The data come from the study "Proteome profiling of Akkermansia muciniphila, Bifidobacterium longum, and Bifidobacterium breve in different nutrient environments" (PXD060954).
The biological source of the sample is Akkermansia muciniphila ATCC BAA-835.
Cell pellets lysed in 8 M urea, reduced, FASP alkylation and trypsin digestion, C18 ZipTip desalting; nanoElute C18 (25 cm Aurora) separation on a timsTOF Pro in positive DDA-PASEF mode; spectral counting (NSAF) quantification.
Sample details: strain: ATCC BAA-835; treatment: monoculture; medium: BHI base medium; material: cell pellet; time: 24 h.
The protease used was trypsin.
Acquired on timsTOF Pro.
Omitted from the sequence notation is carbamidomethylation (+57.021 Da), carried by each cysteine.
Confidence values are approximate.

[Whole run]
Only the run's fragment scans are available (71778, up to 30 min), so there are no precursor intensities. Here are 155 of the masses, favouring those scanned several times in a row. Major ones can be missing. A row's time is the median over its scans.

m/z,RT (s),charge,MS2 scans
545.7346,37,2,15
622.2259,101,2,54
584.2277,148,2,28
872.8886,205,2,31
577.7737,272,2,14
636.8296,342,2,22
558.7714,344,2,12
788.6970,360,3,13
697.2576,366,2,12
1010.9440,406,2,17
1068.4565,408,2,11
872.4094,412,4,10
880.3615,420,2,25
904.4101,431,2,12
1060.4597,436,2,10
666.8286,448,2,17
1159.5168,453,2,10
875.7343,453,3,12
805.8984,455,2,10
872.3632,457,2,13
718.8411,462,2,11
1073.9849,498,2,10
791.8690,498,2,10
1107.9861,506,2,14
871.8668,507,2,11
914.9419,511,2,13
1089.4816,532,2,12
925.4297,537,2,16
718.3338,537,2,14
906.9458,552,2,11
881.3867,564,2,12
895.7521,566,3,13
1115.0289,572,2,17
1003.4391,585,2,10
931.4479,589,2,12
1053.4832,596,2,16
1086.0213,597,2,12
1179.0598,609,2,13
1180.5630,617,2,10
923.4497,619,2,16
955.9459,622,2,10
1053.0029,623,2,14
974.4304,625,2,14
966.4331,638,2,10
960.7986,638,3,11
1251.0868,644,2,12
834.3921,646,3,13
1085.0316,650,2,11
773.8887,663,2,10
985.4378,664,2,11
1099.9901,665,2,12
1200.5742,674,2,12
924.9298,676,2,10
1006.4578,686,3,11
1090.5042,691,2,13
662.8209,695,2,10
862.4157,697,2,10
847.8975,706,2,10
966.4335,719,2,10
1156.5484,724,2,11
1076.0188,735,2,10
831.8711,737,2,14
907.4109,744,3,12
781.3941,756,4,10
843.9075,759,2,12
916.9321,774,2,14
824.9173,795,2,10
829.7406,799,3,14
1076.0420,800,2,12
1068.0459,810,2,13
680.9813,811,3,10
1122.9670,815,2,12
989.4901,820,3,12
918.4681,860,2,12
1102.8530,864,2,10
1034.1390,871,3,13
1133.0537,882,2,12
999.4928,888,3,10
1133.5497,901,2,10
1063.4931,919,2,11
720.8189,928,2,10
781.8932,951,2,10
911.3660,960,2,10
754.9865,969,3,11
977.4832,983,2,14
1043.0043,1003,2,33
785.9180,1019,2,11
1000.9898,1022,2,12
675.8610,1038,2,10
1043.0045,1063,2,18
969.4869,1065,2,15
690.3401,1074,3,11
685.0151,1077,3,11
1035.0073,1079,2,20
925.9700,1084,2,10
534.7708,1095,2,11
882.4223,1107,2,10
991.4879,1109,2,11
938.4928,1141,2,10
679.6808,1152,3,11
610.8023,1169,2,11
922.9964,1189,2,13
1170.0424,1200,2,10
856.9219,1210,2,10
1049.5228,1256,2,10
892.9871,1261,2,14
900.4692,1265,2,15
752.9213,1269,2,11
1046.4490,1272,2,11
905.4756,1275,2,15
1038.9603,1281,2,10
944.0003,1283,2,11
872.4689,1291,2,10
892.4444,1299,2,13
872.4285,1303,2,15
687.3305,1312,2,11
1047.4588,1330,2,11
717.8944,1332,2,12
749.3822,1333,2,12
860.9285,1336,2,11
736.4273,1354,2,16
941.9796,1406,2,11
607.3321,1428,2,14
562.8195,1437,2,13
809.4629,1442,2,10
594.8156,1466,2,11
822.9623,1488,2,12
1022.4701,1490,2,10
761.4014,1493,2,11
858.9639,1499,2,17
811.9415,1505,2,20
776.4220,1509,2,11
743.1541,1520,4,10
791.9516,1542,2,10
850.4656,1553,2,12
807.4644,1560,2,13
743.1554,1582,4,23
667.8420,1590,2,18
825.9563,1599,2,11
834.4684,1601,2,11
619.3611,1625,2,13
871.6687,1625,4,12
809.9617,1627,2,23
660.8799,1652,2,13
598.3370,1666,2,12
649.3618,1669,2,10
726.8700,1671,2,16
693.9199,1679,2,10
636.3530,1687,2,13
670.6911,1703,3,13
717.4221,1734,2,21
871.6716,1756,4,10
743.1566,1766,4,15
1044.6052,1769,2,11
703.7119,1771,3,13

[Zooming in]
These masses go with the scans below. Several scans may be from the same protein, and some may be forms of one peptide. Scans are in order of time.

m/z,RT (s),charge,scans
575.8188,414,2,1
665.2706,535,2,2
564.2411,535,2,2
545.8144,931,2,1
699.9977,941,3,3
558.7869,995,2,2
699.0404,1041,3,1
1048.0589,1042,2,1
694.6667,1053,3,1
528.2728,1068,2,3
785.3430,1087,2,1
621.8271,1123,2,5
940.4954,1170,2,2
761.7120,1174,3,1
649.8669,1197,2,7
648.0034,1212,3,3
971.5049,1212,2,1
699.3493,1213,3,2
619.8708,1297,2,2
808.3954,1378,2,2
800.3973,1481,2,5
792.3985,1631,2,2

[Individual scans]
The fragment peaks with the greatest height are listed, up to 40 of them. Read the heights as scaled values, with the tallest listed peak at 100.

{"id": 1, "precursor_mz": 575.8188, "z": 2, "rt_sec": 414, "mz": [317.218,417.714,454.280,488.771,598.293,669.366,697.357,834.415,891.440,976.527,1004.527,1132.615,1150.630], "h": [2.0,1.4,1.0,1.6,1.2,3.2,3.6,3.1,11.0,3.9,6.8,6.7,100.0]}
What each peak is:
| m/z | ion |
|---|---|
| 317.218 | y3 |
| 454.280 | y4 |
| 598.293 | b6 |
| 697.357 | b7 |
| 834.415 | b8 |
| 417.714 | b8²⁺ |
| 891.440 | b9 |
| 1004.527 | b10 |
| 976.527 | y10-H2O |
| 669.366 | a7 |
| 1150.630 | precursor |
Peptide: RPGSEAVHGIK (high)

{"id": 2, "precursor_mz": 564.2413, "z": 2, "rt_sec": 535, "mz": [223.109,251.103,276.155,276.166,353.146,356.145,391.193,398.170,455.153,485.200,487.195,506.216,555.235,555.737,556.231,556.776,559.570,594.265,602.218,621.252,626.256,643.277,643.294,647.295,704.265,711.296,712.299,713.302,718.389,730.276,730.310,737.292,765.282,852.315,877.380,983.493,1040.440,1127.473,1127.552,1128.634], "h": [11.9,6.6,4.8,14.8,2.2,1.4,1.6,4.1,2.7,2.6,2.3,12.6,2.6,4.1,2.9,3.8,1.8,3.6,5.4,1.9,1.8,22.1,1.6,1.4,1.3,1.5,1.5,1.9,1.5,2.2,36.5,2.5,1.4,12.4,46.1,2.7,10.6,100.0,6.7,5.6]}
What each peak is:
| m/z | ion |
|---|---|
| 276.166 | y2 |
| 391.193 | y3 |
| 506.216 | y4 |
| 643.277 | y5 |
| 730.310 | y6 |
| 877.380 | y7 |
| 1040.440 | y8 |
| 251.103 | b2 |
| 398.170 | b3 |
| 485.200 | b4 |
| 737.292 | b6 |
| 852.315 | b7 |
| 626.256 | y5-NH3 |
| 712.299 | y6-H2O |
| 223.109 | a2 |
| 555.235 | precursor-H2O²⁺ |
| 1127.473 | precursor |
| 455.153 | internal SHDD |
| 487.195 | internal FSHD |
Peptide: SYFSHDDTR (high)

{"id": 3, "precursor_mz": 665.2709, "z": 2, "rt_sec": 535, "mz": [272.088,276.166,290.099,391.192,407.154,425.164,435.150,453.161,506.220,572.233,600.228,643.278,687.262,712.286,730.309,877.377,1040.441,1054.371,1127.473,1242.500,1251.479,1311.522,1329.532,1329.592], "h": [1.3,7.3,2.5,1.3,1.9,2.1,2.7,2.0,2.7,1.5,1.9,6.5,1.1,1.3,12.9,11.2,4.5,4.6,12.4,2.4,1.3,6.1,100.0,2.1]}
Against scan 2, the neutral mass is about 202.06 Da heavier. The peaks in common include scan 2's y2, y3, y4, y5, y6, y7 and y8. Shifted by that mass: scan 2's b2 to 453.161 (b4 here), b3 to 600.228 (b5 here), b4 to 687.262 (b6 here), b7 to 1054.371 (b9 here).
What each peak is:
| m/z | ion |
|---|---|
| 276.166 | y2 |
| 391.192 | y3 |
| 506.220 | y4 |
| 643.278 | y5 |
| 730.309 | y6 |
| 877.377 | y7 |
| 1040.441 | y8 |
| 1127.473 | y9 |
| 1242.500 | y10 |
| 290.099 | b3 |
| 453.161 | b4 |
| 600.228 | b5 |
| 687.262 | b6 |
| 1054.371 | b9 |
| 272.088 | b3-H2O |
| 435.150 | b4-H2O |
| 425.164 | a4 |
| 572.233 | a5 |
| 1329.532 | precursor |
Peptide: SDSYFSHDDTR (high)

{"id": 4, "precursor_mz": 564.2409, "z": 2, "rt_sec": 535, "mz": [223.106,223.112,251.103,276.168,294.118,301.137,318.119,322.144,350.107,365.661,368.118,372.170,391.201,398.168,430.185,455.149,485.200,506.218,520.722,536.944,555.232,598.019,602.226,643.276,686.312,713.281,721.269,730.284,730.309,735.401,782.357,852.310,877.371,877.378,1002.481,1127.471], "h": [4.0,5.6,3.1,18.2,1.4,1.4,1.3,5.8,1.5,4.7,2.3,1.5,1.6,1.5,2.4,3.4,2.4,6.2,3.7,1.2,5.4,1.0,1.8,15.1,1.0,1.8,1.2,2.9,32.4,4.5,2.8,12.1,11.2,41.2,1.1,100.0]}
The same precursor as scan 2 and at about the same time. Shared peaks include that scan's b4, b7, y2, y3, y4, y5, y6 and y7.
What each peak is:
| m/z | ion |
|---|---|
| 276.168 | y2 |
| 391.201 | y3 |
| 506.218 | y4 |
| 643.276 | y5 |
| 322.144 | y5²⁺ |
| 730.309 | y6 |
| 365.661 | y6²⁺ |
| 877.378 | y7 |
| 520.722 | y8²⁺ |
| 251.103 | b2 |
| 398.168 | b3 |
| 485.200 | b4 |
| 852.310 | b7 |
| 713.281 | y6-NH3 |
| 430.185 | y7-H2O²⁺ |
| 223.106 | a2 |
| 555.232 | precursor-H2O²⁺ |
| 1127.471 | precursor |
| 368.118 | internal HDD |
| 455.149 | internal SHDD |
Peptide: SYFSHDDTR (high)

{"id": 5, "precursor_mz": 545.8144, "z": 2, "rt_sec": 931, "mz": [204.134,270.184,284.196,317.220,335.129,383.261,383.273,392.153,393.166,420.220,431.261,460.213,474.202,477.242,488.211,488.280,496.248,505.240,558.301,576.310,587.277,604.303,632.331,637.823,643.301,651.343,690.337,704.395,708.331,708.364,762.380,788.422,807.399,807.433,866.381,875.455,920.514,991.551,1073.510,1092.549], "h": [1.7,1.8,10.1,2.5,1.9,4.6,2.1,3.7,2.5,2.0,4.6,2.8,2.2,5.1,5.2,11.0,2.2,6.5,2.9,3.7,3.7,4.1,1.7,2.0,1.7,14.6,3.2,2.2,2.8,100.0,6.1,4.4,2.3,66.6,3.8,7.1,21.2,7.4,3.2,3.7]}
What each peak is:
| m/z | ion |
|---|---|
| 204.134 | y2 |
| 317.220 | y3 |
| 431.261 | y4 |
| 488.280 | y5 |
| 651.343 | y6 |
| 708.364 | y7 |
| 807.433 | y8 |
| 920.514 | y9 |
| 991.551 | y10 |
| 284.196 | b3 |
| 383.261 | b4 |
| 392.153 | internal GYGN |
Peptide: VAIVGYGNIGK (high)

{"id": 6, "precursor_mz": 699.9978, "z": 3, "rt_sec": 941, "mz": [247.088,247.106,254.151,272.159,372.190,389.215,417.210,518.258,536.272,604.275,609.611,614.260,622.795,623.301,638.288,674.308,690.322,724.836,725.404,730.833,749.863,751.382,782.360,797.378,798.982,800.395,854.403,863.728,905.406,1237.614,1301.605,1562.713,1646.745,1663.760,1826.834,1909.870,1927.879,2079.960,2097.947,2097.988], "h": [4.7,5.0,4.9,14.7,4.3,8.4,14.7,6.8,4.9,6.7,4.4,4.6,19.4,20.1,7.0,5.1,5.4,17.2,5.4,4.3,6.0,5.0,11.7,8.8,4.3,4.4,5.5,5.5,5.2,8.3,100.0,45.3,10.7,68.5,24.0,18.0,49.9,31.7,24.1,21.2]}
What each peak is:
| m/z | ion |
|---|---|
| 725.404 | y7 |
| 622.795 | y12²⁺ |
| 1301.605 | y13 |
| 724.836 | y14²⁺ |
| 1562.713 | y15 |
| 1663.760 | y16 |
| 1826.834 | y17 |
| 609.611 | y17³⁺ |
| 1927.879 | y18 |
| 272.159 | b3 |
| 536.272 | b5 |
| 797.378 | b7 |
| 854.403 | b8 |
| 1237.614 | y13-CH4SO |
| 1646.745 | y16-NH3 |
| 905.406 | y17-NH3²⁺ |
| 1909.870 | y18-H2O |
| 254.151 | b3-H2O |
| 417.210 | b4-H2O |
| 518.258 | b5-H2O |
| 2097.988 | precursor |
| 623.301 | y12²⁺ isotope |
Peptide: GITYTNFGPGMSM(+15.99)GHSVVAR (low) or GITYTNFGPGM(+15.99)SMGHSVVAR (very low)

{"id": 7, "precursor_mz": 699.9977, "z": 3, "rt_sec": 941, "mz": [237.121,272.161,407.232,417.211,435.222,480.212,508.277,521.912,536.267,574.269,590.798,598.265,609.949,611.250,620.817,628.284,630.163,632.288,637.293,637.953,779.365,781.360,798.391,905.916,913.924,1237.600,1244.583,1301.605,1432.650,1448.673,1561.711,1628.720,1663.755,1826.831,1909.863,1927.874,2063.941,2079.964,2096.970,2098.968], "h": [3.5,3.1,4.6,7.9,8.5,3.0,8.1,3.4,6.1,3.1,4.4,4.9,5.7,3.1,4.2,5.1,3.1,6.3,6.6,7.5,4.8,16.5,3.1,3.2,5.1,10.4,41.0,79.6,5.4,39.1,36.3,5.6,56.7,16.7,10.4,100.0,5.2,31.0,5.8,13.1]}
What each peak is:
| m/z | ion |
|---|---|
| 574.269 | y11²⁺ |
| 1244.583 | y12 |
| 1301.605 | y13 |
| 1448.673 | y14 |
| 1663.755 | y16 |
| 1826.831 | y17 |
| 913.924 | y17²⁺ |
| 1927.874 | y18 |
| 272.161 | b3 |
| 435.222 | b4 |
| 536.267 | b5 |
| 1237.600 | y13-CH4SO |
| 1909.863 | y18-H2O |
| 417.211 | b4-H2O |
| 779.365 | b7-H2O |
| 508.277 | a5 |
Peptide: GITYTNFGPGMSM(+15.99)GHSVVAR (low) or GITYTNFGPGM(+15.99)SMGHSVVAR (very low)

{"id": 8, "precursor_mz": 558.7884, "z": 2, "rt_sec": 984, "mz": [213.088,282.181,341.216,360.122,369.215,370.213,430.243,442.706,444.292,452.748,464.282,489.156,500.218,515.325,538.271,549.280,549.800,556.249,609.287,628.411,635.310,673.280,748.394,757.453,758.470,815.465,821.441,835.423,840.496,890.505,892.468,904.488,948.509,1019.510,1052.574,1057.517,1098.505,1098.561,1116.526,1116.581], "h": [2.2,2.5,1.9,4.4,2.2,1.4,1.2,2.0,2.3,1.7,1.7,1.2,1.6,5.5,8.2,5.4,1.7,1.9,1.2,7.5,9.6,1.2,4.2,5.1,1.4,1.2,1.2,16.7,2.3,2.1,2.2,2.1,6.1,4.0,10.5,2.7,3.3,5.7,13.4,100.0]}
What each peak is:
| m/z | ion |
|---|---|
| 444.292 | y4 |
| 515.325 | y5 |
| 628.411 | y6 |
| 757.453 | y7 |
| 904.488 | y8 |
| 452.748 | y8²⁺ |
| 1019.510 | y9 |
| 213.088 | b2 |
| 360.122 | b3 |
| 489.156 | b4 |
| 673.280 | b6 |
| 609.287 | b6-CH4SO |
Peptide: PDM(+15.99)ELAGIVR (fairly high)

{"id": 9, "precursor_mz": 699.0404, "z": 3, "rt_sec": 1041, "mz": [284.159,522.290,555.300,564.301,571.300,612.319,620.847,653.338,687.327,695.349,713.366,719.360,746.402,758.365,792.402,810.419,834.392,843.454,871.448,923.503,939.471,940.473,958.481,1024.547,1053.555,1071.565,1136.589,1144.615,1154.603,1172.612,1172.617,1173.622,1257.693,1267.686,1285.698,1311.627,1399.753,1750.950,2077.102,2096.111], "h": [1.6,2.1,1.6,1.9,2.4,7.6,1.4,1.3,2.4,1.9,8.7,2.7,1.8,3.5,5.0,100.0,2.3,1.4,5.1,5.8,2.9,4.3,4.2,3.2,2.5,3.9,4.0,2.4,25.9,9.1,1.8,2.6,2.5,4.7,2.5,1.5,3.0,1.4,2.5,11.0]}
What each peak is:
| m/z | ion |
|---|---|
| 555.300 | y5 |
| 612.319 | y6 |
| 713.366 | y7 |
| 810.419 | y8 |
| 923.503 | y9 |
| 1024.547 | y10 |
| 1750.950 | y18 |
| 687.327 | b7 |
| 758.365 | b8 |
| 871.448 | b9 |
| 958.481 | b10 |
| 1071.565 | b11 |
| 1172.617 | b12 |
| 1285.698 | b13 |
| 792.402 | y8-H2O |
| 940.473 | b10-H2O |
| 1053.555 | b11-H2O |
| 1154.603 | b12-H2O |
| 1267.686 | b13-H2O |
| 843.454 | a9 |
| 1144.615 | a12 |
| 1173.622 | b12 isotope |
Peptide: SKEGVADALSLTIPTGSGVHR (high)

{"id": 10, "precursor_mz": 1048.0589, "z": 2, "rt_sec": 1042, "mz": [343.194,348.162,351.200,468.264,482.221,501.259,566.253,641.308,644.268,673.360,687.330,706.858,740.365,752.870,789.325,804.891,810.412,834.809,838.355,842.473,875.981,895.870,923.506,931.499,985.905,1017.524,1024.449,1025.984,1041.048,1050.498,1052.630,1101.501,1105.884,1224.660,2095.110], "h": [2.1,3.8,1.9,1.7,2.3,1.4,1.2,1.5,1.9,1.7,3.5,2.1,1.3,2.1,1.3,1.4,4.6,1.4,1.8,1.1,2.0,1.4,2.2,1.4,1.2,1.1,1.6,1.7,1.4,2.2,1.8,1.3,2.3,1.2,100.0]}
The same neutral mass as scan 9, at another charge and at about the same time. Shared peaks include scan 9's b7, y8 and y9.
What each peak is:
| m/z | ion |
|---|---|
| 468.264 | y4 |
| 810.412 | y8 |
| 923.506 | y9 |
| 1224.660 | y12 |
| 875.981 | y18²⁺ |
| 501.259 | b5 |
| 687.330 | b7 |
| 931.499 | y19-H2O²⁺ |
| 740.365 | b8-H2O |
| 2095.110 | precursor |
Peptide: SKEGVADALSLTIPTGSGVHR (fairly high)

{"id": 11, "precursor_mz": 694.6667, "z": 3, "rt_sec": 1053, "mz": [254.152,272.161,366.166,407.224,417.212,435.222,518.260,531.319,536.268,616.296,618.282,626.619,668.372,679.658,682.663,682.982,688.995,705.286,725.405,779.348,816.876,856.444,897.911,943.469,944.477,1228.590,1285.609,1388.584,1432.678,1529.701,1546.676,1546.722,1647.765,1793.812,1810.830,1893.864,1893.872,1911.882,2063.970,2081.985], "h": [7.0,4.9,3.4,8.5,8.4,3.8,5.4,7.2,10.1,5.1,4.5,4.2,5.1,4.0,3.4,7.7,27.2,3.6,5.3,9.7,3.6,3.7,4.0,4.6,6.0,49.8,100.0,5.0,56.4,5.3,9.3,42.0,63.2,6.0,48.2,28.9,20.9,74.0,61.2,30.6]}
What each peak is:
| m/z | ion |
|---|---|
| 531.319 | y5 |
| 668.372 | y6 |
| 725.405 | y7 |
| 856.444 | y8 |
| 943.469 | y9 |
| 1228.590 | y12 |
| 1285.609 | y13 |
| 1432.678 | y14 |
| 1546.722 | y15 |
| 1647.765 | y16 |
| 1810.830 | y17 |
| 1911.882 | y18 |
| 272.161 | b3 |
| 435.222 | b4 |
| 536.268 | b5 |
| 1529.701 | y15-NH3 |
| 1793.812 | y17-NH3 |
| 1893.872 | y18-H2O |
| 254.152 | b3-H2O |
| 417.212 | b4-H2O |
| 518.260 | b5-H2O |
| 688.995 | precursor-NH3³⁺ |
| 2081.985 | precursor |
| 366.166 | internal TYT |
Peptide: GITYTNFGPGMSMGHSVVAR (high)

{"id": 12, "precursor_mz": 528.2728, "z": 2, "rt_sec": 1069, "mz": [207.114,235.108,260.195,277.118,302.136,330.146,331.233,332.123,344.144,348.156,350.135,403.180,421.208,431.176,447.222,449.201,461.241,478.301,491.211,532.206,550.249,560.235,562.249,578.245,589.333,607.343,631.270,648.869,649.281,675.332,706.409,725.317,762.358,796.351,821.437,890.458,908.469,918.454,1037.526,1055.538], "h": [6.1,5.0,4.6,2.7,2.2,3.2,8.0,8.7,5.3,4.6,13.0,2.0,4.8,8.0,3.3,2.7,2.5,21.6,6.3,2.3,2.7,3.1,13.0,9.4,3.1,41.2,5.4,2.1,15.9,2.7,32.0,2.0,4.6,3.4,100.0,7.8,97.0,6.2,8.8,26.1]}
What each peak is:
| m/z | ion |
|---|---|
| 260.195 | y2 |
| 331.233 | y3 |
| 478.301 | y4 |
| 607.343 | y5 |
| 706.409 | y6 |
| 821.437 | y7 |
| 908.469 | y8 |
| 235.108 | b2 |
| 350.135 | b3 |
| 449.201 | b4 |
| 578.245 | b5 |
| 725.317 | b6 |
| 796.351 | b7 |
| 589.333 | y5-H2O |
| 890.458 | y8-H2O |
| 332.123 | b3-H2O |
| 560.235 | b5-H2O |
| 207.114 | a2 |
| 421.208 | a4 |
| 550.249 | a5 |
| 1055.538 | precursor |
| 277.118 | internal EF |
| 302.136 | internal SDV |
| 330.146 | internal EFA-H2O |
| 344.144 | internal DVE |
| 348.156 | internal EFA |
| 431.176 | internal SDVE |
| 447.222 | internal VEFA |
| 461.241 | internal EFAI |
| 491.211 | internal DVEF |
Peptide: FSDVEFAIK (high)

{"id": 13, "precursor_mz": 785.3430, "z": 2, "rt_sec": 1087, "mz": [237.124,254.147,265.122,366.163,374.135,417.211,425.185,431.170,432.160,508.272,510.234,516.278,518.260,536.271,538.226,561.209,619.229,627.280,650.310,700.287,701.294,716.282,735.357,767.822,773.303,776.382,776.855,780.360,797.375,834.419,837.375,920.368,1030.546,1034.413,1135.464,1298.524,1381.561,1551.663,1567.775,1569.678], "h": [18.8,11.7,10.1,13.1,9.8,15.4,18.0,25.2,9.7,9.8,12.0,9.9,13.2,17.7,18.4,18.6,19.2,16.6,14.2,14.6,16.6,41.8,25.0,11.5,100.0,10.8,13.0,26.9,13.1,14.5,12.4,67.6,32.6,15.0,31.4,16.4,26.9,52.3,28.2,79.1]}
Against scan 11, this peptide measures about 512.31 Da lighter. Recurring here: that scan's b5. Moved by the same mass: scan 11's y9 to 431.170 (y4 here), y12 to 716.282 (y7 here), y13 to 773.303 (y8 here), y14 to 920.368 (y9 here), y15 to 1034.413 (y10 here).
What each peak is:
| m/z | ion |
|---|---|
| 431.170 | y4 |
| 619.229 | y6 |
| 716.282 | y7 |
| 773.303 | y8 |
| 920.368 | y9 |
| 1034.413 | y10 |
| 1135.464 | y11 |
| 1298.524 | y12 |
| 700.287 | y13²⁺ |
| 536.271 | b5 |
| 650.310 | b6 |
| 797.375 | b7 |
| 1381.561 | y13-H2O |
| 254.147 | b3-H2O |
| 417.211 | b4-H2O |
| 518.260 | b5-H2O |
| 780.360 | b7-NH3 |
| 837.375 | b8-NH3 |
| 508.272 | a5 |
| 1569.678 | precursor |
| 366.163 | internal TYT |
| 561.209 | internal PGMSMG |
Peptide: GITYTNFGPGMSMGH (high)

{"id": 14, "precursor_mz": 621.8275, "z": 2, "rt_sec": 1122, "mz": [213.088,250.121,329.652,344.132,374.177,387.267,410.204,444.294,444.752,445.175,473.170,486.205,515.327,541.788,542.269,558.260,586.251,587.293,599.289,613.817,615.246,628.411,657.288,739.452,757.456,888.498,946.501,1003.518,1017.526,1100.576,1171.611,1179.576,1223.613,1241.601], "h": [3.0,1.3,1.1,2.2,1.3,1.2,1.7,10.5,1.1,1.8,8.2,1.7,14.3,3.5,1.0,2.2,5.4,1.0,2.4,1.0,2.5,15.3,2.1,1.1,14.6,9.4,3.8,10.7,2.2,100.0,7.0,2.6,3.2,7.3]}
Relative to scan 8, this peptide measures about 126.08 Da heavier. Shared peaks include scan 8's y4, y5, y6 and y7. Shifted by that mass: that scan's b3 to 486.205 (b5 here), b4 to 615.246 (b6 here).
What each peak is:
| m/z | ion |
|---|---|
| 387.267 | y3 |
| 444.294 | y4 |
| 515.327 | y5 |
| 628.411 | y6 |
| 757.456 | y7 |
| 888.498 | y8 |
| 444.752 | y8²⁺ |
| 1003.518 | y9 |
| 1100.576 | y10 |
| 1171.611 | y11 |
| 486.205 | b5 |
| 615.246 | b6 |
| 739.452 | y7-H2O |
| 541.788 | y10-H2O²⁺ |
| 542.269 | y10-NH3²⁺ |
| 213.088 | internal PD |
| 374.177 | internal MEL |
| 473.170 | internal PDME |
| 586.251 | internal PDMEL |
| 657.288 | internal PDMELA |
Peptide: AAPDMELAGIVR (high)

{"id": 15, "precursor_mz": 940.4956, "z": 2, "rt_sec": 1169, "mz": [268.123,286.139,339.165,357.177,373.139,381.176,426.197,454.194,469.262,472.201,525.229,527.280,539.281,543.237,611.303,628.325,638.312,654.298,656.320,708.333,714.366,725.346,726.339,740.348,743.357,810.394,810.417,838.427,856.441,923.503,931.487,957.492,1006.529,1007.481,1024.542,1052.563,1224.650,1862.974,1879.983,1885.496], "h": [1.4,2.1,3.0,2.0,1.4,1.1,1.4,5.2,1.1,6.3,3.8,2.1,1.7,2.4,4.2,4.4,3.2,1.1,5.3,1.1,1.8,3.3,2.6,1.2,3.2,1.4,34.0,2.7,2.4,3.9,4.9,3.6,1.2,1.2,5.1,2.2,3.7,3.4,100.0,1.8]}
Compared with scan 9, this peptide measures about 215.12 Da lighter. Shared peaks include that scan's y8, y9 and y10. Shifted by that mass: scan 9's b7 to 472.201 (b5 here), b8 to 543.237 (b6 here), b9 to 656.320 (b7 here), b10 to 743.357 (b8 here), b11 to 856.441 (b9 here).
What each peak is:
| m/z | ion |
|---|---|
| 810.417 | y8 |
| 923.503 | y9 |
| 1024.542 | y10 |
| 1224.650 | y12 |
| 286.139 | b3 |
| 357.177 | b4 |
| 472.201 | b5 |
| 543.237 | b6 |
| 656.320 | b7 |
| 743.357 | b8 |
| 856.441 | b9 |
| 957.492 | b10 |
| 1006.529 | y10-H2O |
| 339.165 | b4-H2O |
| 454.194 | b5-H2O |
| 525.229 | b6-H2O |
| 638.312 | b7-H2O |
| 725.346 | b8-H2O |
| 838.427 | b9-H2O |
| 1052.563 | b11-H2O |
| 628.325 | a7 |
| 931.487 | precursor-H2O²⁺ |
| 1879.983 | precursor |
Peptide: EGVADALSLTIPTGSGVHR (high)

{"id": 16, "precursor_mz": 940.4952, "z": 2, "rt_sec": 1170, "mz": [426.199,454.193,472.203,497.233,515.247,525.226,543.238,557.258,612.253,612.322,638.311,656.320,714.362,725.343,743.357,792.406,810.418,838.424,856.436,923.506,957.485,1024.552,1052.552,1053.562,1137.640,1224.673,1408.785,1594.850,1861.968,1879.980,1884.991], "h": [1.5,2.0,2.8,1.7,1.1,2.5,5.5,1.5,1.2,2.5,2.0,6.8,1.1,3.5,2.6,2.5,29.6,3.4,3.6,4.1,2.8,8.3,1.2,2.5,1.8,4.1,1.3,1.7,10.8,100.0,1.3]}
The same precursor as scan 15 and at about the same time. Recurring here: that scan's b7, b8, b9, b10, y8, y9, y10 and y12.
What each peak is:
| m/z | ion |
|---|---|
| 612.322 | y6 |
| 810.418 | y8 |
| 923.506 | y9 |
| 1024.552 | y10 |
| 1137.640 | y11 |
| 1224.673 | y12 |
| 1408.785 | y14 |
| 1594.850 | y16 |
| 472.203 | b5 |
| 543.238 | b6 |
| 656.320 | b7 |
| 743.357 | b8 |
| 856.436 | b9 |
| 957.485 | b10 |
| 792.406 | y8-H2O |
| 454.193 | b5-H2O |
| 525.226 | b6-H2O |
| 638.311 | b7-H2O |
| 725.343 | b8-H2O |
| 838.424 | b9-H2O |
| 1052.552 | b11-H2O |
| 515.247 | a6 |
| 1879.980 | precursor |
Peptide: EGVADALSLTIPTGSGVHR (high)

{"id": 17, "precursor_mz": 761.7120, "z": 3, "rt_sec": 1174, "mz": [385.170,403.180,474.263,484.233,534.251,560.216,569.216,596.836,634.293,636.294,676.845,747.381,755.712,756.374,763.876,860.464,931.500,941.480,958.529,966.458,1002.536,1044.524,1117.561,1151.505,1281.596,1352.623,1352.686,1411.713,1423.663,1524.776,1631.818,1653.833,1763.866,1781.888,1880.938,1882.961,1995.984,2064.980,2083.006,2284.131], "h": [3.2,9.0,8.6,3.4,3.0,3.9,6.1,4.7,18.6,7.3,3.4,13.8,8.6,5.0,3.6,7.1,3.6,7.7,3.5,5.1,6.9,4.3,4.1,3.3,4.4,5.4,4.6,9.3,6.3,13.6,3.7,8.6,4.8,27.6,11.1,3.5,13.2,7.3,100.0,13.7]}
What each peak is:
| m/z | ion |
|---|---|
| 474.263 | y4 |
| 634.293 | y5 |
| 747.381 | y6 |
| 860.464 | y7 |
| 931.500 | y8 |
| 1002.536 | y9 |
| 1117.561 | y10 |
| 1781.888 | y16 |
| 1880.938 | y17 |
| 1995.984 | y18 |
| 2083.006 | y19 |
| 403.180 | b4 |
| 534.251 | b10²⁺ |
| 1281.596 | b12 |
| 1352.623 | b13 |
| 1423.663 | b14 |
| 1763.866 | y16-H2O |
| 2064.980 | y19-H2O |
| 385.170 | b4-H2O |
| 484.233 | b5-H2O |
| 1631.818 | b16-H2O |
| 755.712 | precursor-H2O³⁺ |
Peptide: TVSDVEELGHVDAALLCTPTR (high)

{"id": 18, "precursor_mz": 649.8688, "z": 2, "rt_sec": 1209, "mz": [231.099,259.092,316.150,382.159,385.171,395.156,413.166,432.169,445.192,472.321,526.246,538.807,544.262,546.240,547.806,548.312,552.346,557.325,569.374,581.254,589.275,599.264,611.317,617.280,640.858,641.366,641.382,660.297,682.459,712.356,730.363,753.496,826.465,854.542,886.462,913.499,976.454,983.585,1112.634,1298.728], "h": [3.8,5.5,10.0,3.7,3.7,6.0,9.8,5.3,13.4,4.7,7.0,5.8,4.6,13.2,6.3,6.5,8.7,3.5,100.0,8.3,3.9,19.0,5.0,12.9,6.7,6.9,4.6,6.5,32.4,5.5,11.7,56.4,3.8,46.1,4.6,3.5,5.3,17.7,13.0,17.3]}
What each peak is:
| m/z | ion |
|---|---|
| 472.321 | y4 |
| 569.374 | y5 |
| 682.459 | y6 |
| 753.496 | y7 |
| 854.542 | y8 |
| 983.585 | y9 |
| 1112.634 | y10 |
| 316.150 | b3 |
| 445.192 | b4 |
| 546.240 | b5 |
| 617.280 | b6 |
| 730.363 | b7 |
| 552.346 | y5-NH3 |
| 547.806 | y10-H2O²⁺ |
| 599.264 | b6-H2O |
| 712.356 | b7-H2O |
| 640.858 | precursor-H2O²⁺ |
| 1298.728 | precursor |
| 231.099 | internal ET |
| 259.092 | internal EE |
| 548.312 | y10-H2O²⁺ isotope |
Peptide: SVEETALPLLAR (high)

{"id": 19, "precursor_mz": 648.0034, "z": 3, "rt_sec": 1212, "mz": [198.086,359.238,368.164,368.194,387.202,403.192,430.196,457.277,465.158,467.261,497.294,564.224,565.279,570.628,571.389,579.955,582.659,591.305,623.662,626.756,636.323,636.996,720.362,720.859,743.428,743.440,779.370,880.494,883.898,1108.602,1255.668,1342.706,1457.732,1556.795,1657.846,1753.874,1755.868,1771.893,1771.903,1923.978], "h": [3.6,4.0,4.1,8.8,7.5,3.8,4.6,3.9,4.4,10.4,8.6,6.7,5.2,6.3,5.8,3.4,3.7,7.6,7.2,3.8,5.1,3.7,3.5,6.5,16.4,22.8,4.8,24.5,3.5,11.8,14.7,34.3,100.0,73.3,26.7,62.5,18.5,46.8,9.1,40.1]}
What each peak is:
| m/z | ion |
|---|---|
| 359.238 | y3 |
| 571.389 | y5 |
| 743.440 | y7 |
| 880.494 | y8 |
| 497.294 | y9²⁺ |
| 1108.602 | y10 |
| 1255.668 | y11 |
| 1342.706 | y12 |
| 1457.732 | y13 |
| 1556.795 | y14 |
| 1657.846 | y15 |
| 1771.893 | y16 |
| 720.362 | y13-H2O²⁺ |
| 720.859 | y13-NH3²⁺ |
| 1753.874 | y16-H2O |
| 368.194 | b4-H2O |
| 467.261 | b5-H2O |
| 465.158 | internal DSFD |
Peptide: GINTVDSFDIHGDIVALR (high)

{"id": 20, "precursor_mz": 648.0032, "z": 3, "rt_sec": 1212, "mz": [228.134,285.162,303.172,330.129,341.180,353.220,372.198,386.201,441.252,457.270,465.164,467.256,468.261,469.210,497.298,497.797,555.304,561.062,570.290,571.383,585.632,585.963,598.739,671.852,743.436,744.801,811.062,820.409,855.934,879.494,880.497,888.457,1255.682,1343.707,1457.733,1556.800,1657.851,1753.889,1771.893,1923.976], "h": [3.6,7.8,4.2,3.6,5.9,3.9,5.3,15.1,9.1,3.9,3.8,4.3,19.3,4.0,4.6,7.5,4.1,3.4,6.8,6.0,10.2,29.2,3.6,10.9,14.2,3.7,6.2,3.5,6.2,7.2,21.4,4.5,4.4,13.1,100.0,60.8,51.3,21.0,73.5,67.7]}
The same precursor as scan 19 and at about the same time. Recurring here: scan 19's y7, y8, y9²⁺, y11, y13, y14, y15 and y16.
What each peak is:
| m/z | ion |
|---|---|
| 743.436 | y7 |
| 880.497 | y8 |
| 497.298 | y9²⁺ |
| 1255.682 | y11 |
| 671.852 | y12²⁺ |
| 1457.733 | y13 |
| 1556.800 | y14 |
| 1657.851 | y15 |
| 1771.893 | y16 |
| 386.201 | b4 |
| 1753.889 | y16-H2O |
| 467.256 | b5-H2O |
| 228.134 | internal IN |
Peptide: GINTVDSFDIHGDIVALR (high)

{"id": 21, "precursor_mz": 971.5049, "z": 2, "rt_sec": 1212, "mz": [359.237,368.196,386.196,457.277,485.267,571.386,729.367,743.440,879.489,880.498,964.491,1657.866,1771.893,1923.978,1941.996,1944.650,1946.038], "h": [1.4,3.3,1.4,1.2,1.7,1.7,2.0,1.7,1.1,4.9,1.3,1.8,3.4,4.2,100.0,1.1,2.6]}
Same neutral mass as scan 19, in a different charge state and at about the same time. The peaks in common include that scan's y3, y5, y7, y8, y15 and y16.
What each peak is:
| m/z | ion |
|---|---|
| 359.237 | y3 |
| 571.386 | y5 |
| 743.440 | y7 |
| 880.498 | y8 |
| 729.367 | y13²⁺ |
| 1657.866 | y15 |
| 1771.893 | y16 |
| 386.196 | b4 |
| 485.267 | b5 |
| 368.196 | b4-H2O |
| 1941.996 | precursor |
Peptide: GINTVDSFDIHGDIVALR (fairly high)

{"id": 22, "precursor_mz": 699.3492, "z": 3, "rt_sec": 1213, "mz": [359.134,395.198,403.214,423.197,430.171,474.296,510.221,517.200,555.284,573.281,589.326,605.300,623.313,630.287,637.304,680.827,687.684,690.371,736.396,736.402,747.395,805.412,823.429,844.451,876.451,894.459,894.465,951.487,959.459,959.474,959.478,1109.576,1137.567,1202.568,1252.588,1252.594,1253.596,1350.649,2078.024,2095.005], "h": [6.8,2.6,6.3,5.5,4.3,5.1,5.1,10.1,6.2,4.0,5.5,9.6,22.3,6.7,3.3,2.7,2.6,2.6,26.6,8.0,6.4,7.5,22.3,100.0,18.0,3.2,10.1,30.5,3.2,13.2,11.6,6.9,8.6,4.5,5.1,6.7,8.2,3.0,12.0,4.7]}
What each peak is:
| m/z | ion |
|---|---|
| 474.296 | y4 |
| 589.326 | y5 |
| 690.371 | y6 |
| 747.395 | y7 |
| 844.451 | y8 |
| 959.478 | y9 |
| 573.281 | y10²⁺ |
| 1202.568 | y11 |
| 637.304 | y12²⁺ |
| 680.827 | y13²⁺ |
| 423.197 | b4 |
| 623.313 | b6 |
| 736.396 | b7 |
| 823.429 | b8 |
| 894.465 | b9 |
| 951.487 | b10 |
| 1137.567 | b11 |
| 1252.594 | b12 |
| 605.300 | b6-H2O |
| 805.412 | b8-H2O |
| 403.214 | b8-H2O²⁺ |
| 876.451 | b9-H2O |
| 1109.576 | a11 |
| 359.134 | internal GWD |
| 430.171 | internal AGWD |
| 1253.596 | b12 isotope |
Peptide: HDAVSIISAGWDPGTDSVIR (high)

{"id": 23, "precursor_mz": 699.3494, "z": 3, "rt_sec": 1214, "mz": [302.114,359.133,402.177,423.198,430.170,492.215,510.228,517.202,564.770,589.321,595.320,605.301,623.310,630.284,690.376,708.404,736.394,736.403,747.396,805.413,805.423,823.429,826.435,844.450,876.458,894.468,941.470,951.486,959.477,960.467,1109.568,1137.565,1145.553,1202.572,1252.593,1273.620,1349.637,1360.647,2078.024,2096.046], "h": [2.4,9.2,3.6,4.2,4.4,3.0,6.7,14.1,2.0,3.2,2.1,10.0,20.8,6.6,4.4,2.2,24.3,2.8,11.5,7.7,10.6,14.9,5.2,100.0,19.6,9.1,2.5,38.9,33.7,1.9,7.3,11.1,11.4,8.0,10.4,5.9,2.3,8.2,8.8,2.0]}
Same precursor as scan 22 and at about the same time. Shared peaks include scan 22's b11, b12, y5, y6, y7, y8, y9 and y11.
What each peak is:
| m/z | ion |
|---|---|
| 589.321 | y5 |
| 690.376 | y6 |
| 747.396 | y7 |
| 844.450 | y8 |
| 959.477 | y9 |
| 1145.553 | y10 |
| 1202.572 | y11 |
| 1273.620 | y12 |
| 1360.647 | y13 |
| 423.198 | b4 |
| 510.228 | b5 |
| 623.310 | b6 |
| 736.403 | b7 |
| 823.429 | b8 |
| 894.468 | b9 |
| 951.486 | b10 |
| 1137.565 | b11 |
| 1252.593 | b12 |
| 1349.637 | b13 |
| 826.435 | y8-H2O |
| 941.470 | y9-H2O |
| 564.770 | y10-NH3²⁺ |
| 492.215 | b5-H2O |
| 605.301 | b6-H2O |
| 805.423 | b8-H2O |
| 876.458 | b9-H2O |
| 595.320 | a6 |
| 708.404 | a7 |
| 1109.568 | a11 |
| 2096.046 | precursor |
| 302.114 | internal WD |
| 359.133 | internal GWD |
| 402.177 | internal SAGW |
| 430.170 | internal AGWD |
Peptide: HDAVSIISAGWDPGTDSVIR (high)

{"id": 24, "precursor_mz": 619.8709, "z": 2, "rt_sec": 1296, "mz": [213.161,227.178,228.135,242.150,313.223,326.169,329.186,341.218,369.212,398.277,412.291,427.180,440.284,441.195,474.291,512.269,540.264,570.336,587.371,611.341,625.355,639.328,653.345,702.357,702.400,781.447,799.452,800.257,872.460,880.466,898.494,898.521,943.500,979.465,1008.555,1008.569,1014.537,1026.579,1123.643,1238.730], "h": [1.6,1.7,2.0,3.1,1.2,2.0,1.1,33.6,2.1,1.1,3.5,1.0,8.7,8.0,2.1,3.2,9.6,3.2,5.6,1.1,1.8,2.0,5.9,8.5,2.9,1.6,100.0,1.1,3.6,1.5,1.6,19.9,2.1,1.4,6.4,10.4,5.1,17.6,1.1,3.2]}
What each peak is:
| m/z | ion |
|---|---|
| 474.291 | y4 |
| 587.371 | y5 |
| 702.400 | y6 |
| 799.452 | y7 |
| 898.521 | y8 |
| 1026.579 | y9 |
| 570.336 | y10²⁺ |
| 213.161 | b2 |
| 341.218 | b3 |
| 440.284 | b4 |
| 880.466 | b8 |
| 781.447 | y7-H2O |
| 1008.569 | y9-H2O |
| 313.223 | a3 |
| 412.291 | a4 |
| 1238.730 | precursor |
| 228.135 | internal QV |
| 242.150 | internal LQ |
| 326.169 | internal PDI |
| 441.195 | internal PDID |
| 540.264 | internal PDIDV |
| 653.345 | internal PDIDVL |
Peptide: VLQVPDIDVLK (high)
Further peaks fit a co-eluting peptide: ILAAGLPDMLAR, 2+, precursor 620.86. Ions: y6 702.357, y8 872.460, y9 943.500, y10 1014.537

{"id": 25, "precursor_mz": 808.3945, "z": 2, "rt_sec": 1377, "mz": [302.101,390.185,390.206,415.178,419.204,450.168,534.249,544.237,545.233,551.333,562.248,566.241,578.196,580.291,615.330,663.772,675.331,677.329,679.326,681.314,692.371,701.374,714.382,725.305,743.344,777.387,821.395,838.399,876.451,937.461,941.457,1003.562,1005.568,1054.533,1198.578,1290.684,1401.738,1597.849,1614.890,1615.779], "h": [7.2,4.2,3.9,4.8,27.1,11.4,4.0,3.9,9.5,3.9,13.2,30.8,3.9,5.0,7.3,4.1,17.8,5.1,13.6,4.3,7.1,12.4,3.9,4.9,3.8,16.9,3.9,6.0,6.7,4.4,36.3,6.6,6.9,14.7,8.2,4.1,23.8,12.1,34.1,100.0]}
What each peak is:
| m/z | ion |
|---|---|
| 419.204 | y3 |
| 566.241 | y4 |
| 679.326 | y5 |
| 941.457 | y7 |
| 1054.533 | y8 |
| 415.178 | b4 |
| 562.248 | b5 |
| 675.331 | b6 |
| 838.399 | b7 |
| 937.461 | b8 |
| 743.344 | y12-NH3²⁺ |
| 544.237 | b5-H2O |
| 1615.779 | precursor |
Peptide: IGDEFLYVLM(+15.99)PM(+15.99)R (high)

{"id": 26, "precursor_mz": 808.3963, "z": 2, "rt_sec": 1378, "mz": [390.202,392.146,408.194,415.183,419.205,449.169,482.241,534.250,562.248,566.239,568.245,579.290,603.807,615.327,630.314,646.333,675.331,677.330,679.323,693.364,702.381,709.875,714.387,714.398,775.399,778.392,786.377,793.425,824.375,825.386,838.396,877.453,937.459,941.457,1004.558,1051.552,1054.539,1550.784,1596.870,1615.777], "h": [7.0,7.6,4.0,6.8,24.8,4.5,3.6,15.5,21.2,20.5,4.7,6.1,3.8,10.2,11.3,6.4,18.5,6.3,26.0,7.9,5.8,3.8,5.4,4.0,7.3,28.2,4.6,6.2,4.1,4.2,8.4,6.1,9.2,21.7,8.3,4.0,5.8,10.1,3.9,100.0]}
Same precursor as scan 25 and at about the same time. Recurring here: that scan's b6, b7, b8, y3, y4, y5, y7 and y8.
What each peak is:
| m/z | ion |
|---|---|
| 419.205 | y3 |
| 566.239 | y4 |
| 679.323 | y5 |
| 778.392 | y6 |
| 941.457 | y7 |
| 1054.539 | y8 |
| 415.183 | b4 |
| 562.248 | b5 |
| 675.331 | b6 |
| 838.396 | b7 |
| 937.459 | b8 |
| 615.327 | y5-CH4SO |
| 714.398 | y6-CH4SO |
| 877.453 | y7-CH4SO |
| 534.250 | a5 |
| 1615.777 | precursor |
| 390.202 | internal EFL |
| 392.146 | internal DEF |
Peptide: IGDEFLYVLM(+15.99)PM(+15.99)R (high)

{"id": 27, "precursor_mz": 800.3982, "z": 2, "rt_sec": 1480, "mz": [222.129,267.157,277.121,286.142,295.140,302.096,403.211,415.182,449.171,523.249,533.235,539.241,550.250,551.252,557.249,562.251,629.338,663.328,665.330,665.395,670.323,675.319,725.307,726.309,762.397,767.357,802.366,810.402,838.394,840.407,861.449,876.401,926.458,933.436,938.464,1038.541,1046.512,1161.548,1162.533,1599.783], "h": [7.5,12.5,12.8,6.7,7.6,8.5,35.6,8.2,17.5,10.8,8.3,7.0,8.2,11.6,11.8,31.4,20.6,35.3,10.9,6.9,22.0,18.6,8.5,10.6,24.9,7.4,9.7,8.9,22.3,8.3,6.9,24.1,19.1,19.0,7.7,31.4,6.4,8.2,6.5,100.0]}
Against scan 25, this peptide measures about 15.99 Da lighter. Recurring here: that scan's b4, b5 and b7. Shifted by that mass: scan 25's y3 to 403.211, y4 to 550.250, y5 to 663.328, y8 to 1038.541.
What each peak is:
| m/z | ion |
|---|---|
| 403.211 | y3 |
| 550.250 | y4 |
| 663.328 | y5 |
| 762.397 | y6 |
| 1038.541 | y8 |
| 286.142 | b3 |
| 415.182 | b4 |
| 562.251 | b5 |
| 838.394 | b7 |
| 810.402 | a7 |
| 1599.783 | precursor |
| 302.096 | internal GDE |
Peptide: IGDEFLYVLM(+15.99)PMR (high)

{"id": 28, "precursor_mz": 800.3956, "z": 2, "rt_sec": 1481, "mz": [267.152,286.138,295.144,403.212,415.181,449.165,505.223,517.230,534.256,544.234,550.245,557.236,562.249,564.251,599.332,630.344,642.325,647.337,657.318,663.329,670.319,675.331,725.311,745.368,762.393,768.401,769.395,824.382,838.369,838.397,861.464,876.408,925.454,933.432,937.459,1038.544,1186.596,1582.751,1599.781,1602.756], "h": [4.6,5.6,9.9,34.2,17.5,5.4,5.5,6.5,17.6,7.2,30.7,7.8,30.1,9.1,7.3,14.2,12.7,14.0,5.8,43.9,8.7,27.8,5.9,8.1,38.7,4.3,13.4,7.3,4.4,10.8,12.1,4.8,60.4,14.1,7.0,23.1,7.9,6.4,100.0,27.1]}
Same precursor as scan 27 and at about the same time. The peaks in common include that scan's b4, b5, b7, y3, y4, y5, y6 and y8.
What each peak is:
| m/z | ion |
|---|---|
| 403.212 | y3 |
| 550.245 | y4 |
| 663.329 | y5 |
| 762.393 | y6 |
| 925.454 | y7 |
| 1038.544 | y8 |
| 286.138 | b3 |
| 415.181 | b4 |
| 562.249 | b5 |
| 675.331 | b6 |
| 838.397 | b7 |
| 937.459 | b8 |
| 599.332 | y5-CH4SO |
| 745.368 | y6-NH3 |
| 861.464 | y7-CH4SO |
| 544.234 | b5-H2O |
| 657.318 | b6-H2O |
| 534.256 | a5 |
| 647.337 | a6 |
| 768.401 | precursor-CH4SO²⁺ |
| 1599.781 | precursor |
| 449.165 | internal GDEF |
Peptide: IGDEFLYVLM(+15.99)PMR (high)

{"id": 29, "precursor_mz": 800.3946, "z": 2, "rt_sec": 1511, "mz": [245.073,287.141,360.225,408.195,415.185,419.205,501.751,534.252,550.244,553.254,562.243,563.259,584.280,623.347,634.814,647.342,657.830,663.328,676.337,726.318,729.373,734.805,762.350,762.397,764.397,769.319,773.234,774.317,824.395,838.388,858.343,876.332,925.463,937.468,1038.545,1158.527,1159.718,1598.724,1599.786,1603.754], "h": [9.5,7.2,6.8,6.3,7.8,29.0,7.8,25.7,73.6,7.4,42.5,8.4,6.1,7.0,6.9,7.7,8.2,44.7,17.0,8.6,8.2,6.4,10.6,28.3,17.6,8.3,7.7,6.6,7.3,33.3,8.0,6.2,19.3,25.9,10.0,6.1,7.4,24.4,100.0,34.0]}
Same precursor as scan 28. A modification may sit on another residue here, which would move the fragments between the two sites. Shared peaks include that scan's b5, b7, b8, y4, y5, y6, y7 and y8.
What each peak is:
| m/z | ion |
|---|---|
| 419.205 | y3 |
| 550.244 | y4 |
| 663.328 | y5 |
| 762.397 | y6 |
| 925.463 | y7 |
| 1038.545 | y8 |
| 657.830 | y10²⁺ |
| 415.185 | b4 |
| 562.243 | b5 |
| 838.388 | b7 |
| 937.468 | b8 |
| 534.252 | a5 |
| 1599.786 | precursor |
Peptide: IGDEFLYVLMPM(+15.99)R (high)

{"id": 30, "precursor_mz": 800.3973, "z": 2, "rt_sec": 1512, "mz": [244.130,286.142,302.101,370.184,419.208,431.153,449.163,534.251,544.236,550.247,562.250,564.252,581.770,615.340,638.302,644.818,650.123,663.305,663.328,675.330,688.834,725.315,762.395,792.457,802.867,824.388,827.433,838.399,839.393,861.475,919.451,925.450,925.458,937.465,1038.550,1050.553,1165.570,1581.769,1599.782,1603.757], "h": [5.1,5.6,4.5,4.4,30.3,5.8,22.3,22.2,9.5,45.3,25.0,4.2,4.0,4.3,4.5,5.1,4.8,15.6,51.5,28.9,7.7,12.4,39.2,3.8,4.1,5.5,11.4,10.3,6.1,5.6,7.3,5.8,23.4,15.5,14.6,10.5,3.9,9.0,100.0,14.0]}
Same precursor as scan 27. A modification may sit on another residue here, which would move the fragments between the two sites. Shared peaks include that scan's b3, b5, b7, y4, y5, y6 and y8.
What each peak is:
| m/z | ion |
|---|---|
| 419.208 | y3 |
| 550.247 | y4 |
| 663.328 | y5 |
| 762.395 | y6 |
| 925.458 | y7 |
| 1038.550 | y8 |
| 286.142 | b3 |
| 562.250 | b5 |
| 675.330 | b6 |
| 838.399 | b7 |
| 937.465 | b8 |
| 1050.553 | b9 |
| 544.236 | b5-H2O |
| 919.451 | b8-H2O |
| 534.251 | a5 |
| 1599.782 | precursor |
| 449.163 | internal GDEF |
Peptide: IGDEFLYVLMPM(+15.99)R (high)

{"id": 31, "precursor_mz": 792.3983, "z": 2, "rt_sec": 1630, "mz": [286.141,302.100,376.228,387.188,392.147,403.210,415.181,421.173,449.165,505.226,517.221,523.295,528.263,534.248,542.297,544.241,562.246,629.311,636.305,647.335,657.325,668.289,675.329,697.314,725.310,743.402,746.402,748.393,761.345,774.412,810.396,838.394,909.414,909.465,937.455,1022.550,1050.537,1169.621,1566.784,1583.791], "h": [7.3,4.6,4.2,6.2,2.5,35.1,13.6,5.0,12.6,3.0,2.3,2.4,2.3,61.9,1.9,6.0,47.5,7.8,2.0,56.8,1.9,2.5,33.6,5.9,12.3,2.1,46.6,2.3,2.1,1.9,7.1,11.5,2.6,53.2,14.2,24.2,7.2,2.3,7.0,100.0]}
Compared with scan 29, the neutral mass is about 15.99 Da lighter. Shared peaks include scan 29's b4, b5, b7 and b8. Shifted by that mass: scan 29's y3 to 403.210, y4 to 534.248, y5 to 647.335, y6 to 746.402, y7 to 909.465.
What each peak is:
| m/z | ion |
|---|---|
| 403.210 | y3 |
| 534.248 | y4 |
| 647.335 | y5 |
| 746.402 | y6 |
| 909.465 | y7 |
| 1022.550 | y8 |
| 1169.621 | y9 |
| 286.141 | b3 |
| 415.181 | b4 |
| 562.246 | b5 |
| 675.329 | b6 |
| 838.394 | b7 |
| 937.455 | b8 |
| 1050.537 | b9 |
| 517.221 | y4-NH3 |
| 544.241 | b5-H2O |
| 657.325 | b6-H2O |
| 387.188 | a4 |
| 810.396 | a7 |
| 1583.791 | precursor |
| 302.100 | internal GDE |
| 392.147 | internal DEF |
| 449.165 | internal GDEF |
| 505.226 | internal DEFL |
Peptide: IGDEFLYVLMPMR (high)

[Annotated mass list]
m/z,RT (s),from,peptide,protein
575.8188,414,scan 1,RPGSEAVHGIK,Meso-diaminopimelate D-dehydrogenase (B2UPE1)
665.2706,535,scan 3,SDSYFSHDDTR,Meso-diaminopimelate D-dehydrogenase (B2UPE1)
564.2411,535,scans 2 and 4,SYFSHDDTR,Meso-diaminopimelate D-dehydrogenase (B2UPE1)
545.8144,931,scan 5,VAIVGYGNIGK,Meso-diaminopimelate D-dehydrogenase (B2UPE1)
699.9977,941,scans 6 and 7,GITYTNFGPGMSM(+15.99)GHSVVAR (site uncertain),Meso-diaminopimelate D-dehydrogenase (B2UPE1)
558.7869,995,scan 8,PDM(+15.99)ELAGIVR,Meso-diaminopimelate D-dehydrogenase (B2UPE1)
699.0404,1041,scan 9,SKEGVADALSLTIPTGSGVHR,Meso-diaminopimelate D-dehydrogenase (B2UPE1)
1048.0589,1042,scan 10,SKEGVADALSLTIPTGSGVHR,Meso-diaminopimelate D-dehydrogenase (B2UPE1)
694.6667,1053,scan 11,GITYTNFGPGMSMGHSVVAR,Meso-diaminopimelate D-dehydrogenase (B2UPE1)
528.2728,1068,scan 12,FSDVEFAIK,Meso-diaminopimelate D-dehydrogenase (B2UPE1)
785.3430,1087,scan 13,GITYTNFGPGMSMGH,Meso-diaminopimelate D-dehydrogenase (B2UPE1)
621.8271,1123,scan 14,AAPDMELAGIVR,Meso-diaminopimelate D-dehydrogenase (B2UPE1)
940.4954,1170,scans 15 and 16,EGVADALSLTIPTGSGVHR,Meso-diaminopimelate D-dehydrogenase (B2UPE1)
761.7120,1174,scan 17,TVSDVEELGHVDAALLCTPTR,Meso-diaminopimelate D-dehydrogenase (B2UPE1)
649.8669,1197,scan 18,SVEETALPLLAR,Meso-diaminopimelate D-dehydrogenase (B2UPE1)
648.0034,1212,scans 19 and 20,GINTVDSFDIHGDIVALR,Meso-diaminopimelate D-dehydrogenase (B2UPE1)
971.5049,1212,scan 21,GINTVDSFDIHGDIVALR,Meso-diaminopimelate D-dehydrogenase (B2UPE1)
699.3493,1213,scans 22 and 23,HDAVSIISAGWDPGTDSVIR,Meso-diaminopimelate D-dehydrogenase (B2UPE1)
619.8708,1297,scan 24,VLQVPDIDVLK,Meso-diaminopimelate D-dehydrogenase (B2UPE1)
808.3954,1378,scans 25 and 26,IGDEFLYVLM(+15.99)PM(+15.99)R,Beta sliding clamp (B2UQB4)
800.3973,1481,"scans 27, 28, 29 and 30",IGDEFLYVLMPM(+15.99)R,Beta sliding clamp (B2UQB4)
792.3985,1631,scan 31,IGDEFLYVLMPMR,Beta sliding clamp (B2UQB4)

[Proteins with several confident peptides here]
- Scans 1, 2, 3, 4, 5, 6, 7, 8, 9, 10, 11, 12, 13, 14, 15, 16, 17, 18, 19, 20, 21, 22, 23 and 24: 16 peptides of Meso-diaminopimelate D-dehydrogenase (Amuc_0581, B2UPE1). These scans cover residues 4-14, 22-95, 105-124, 134-174 and 187-217 of its 293 residues.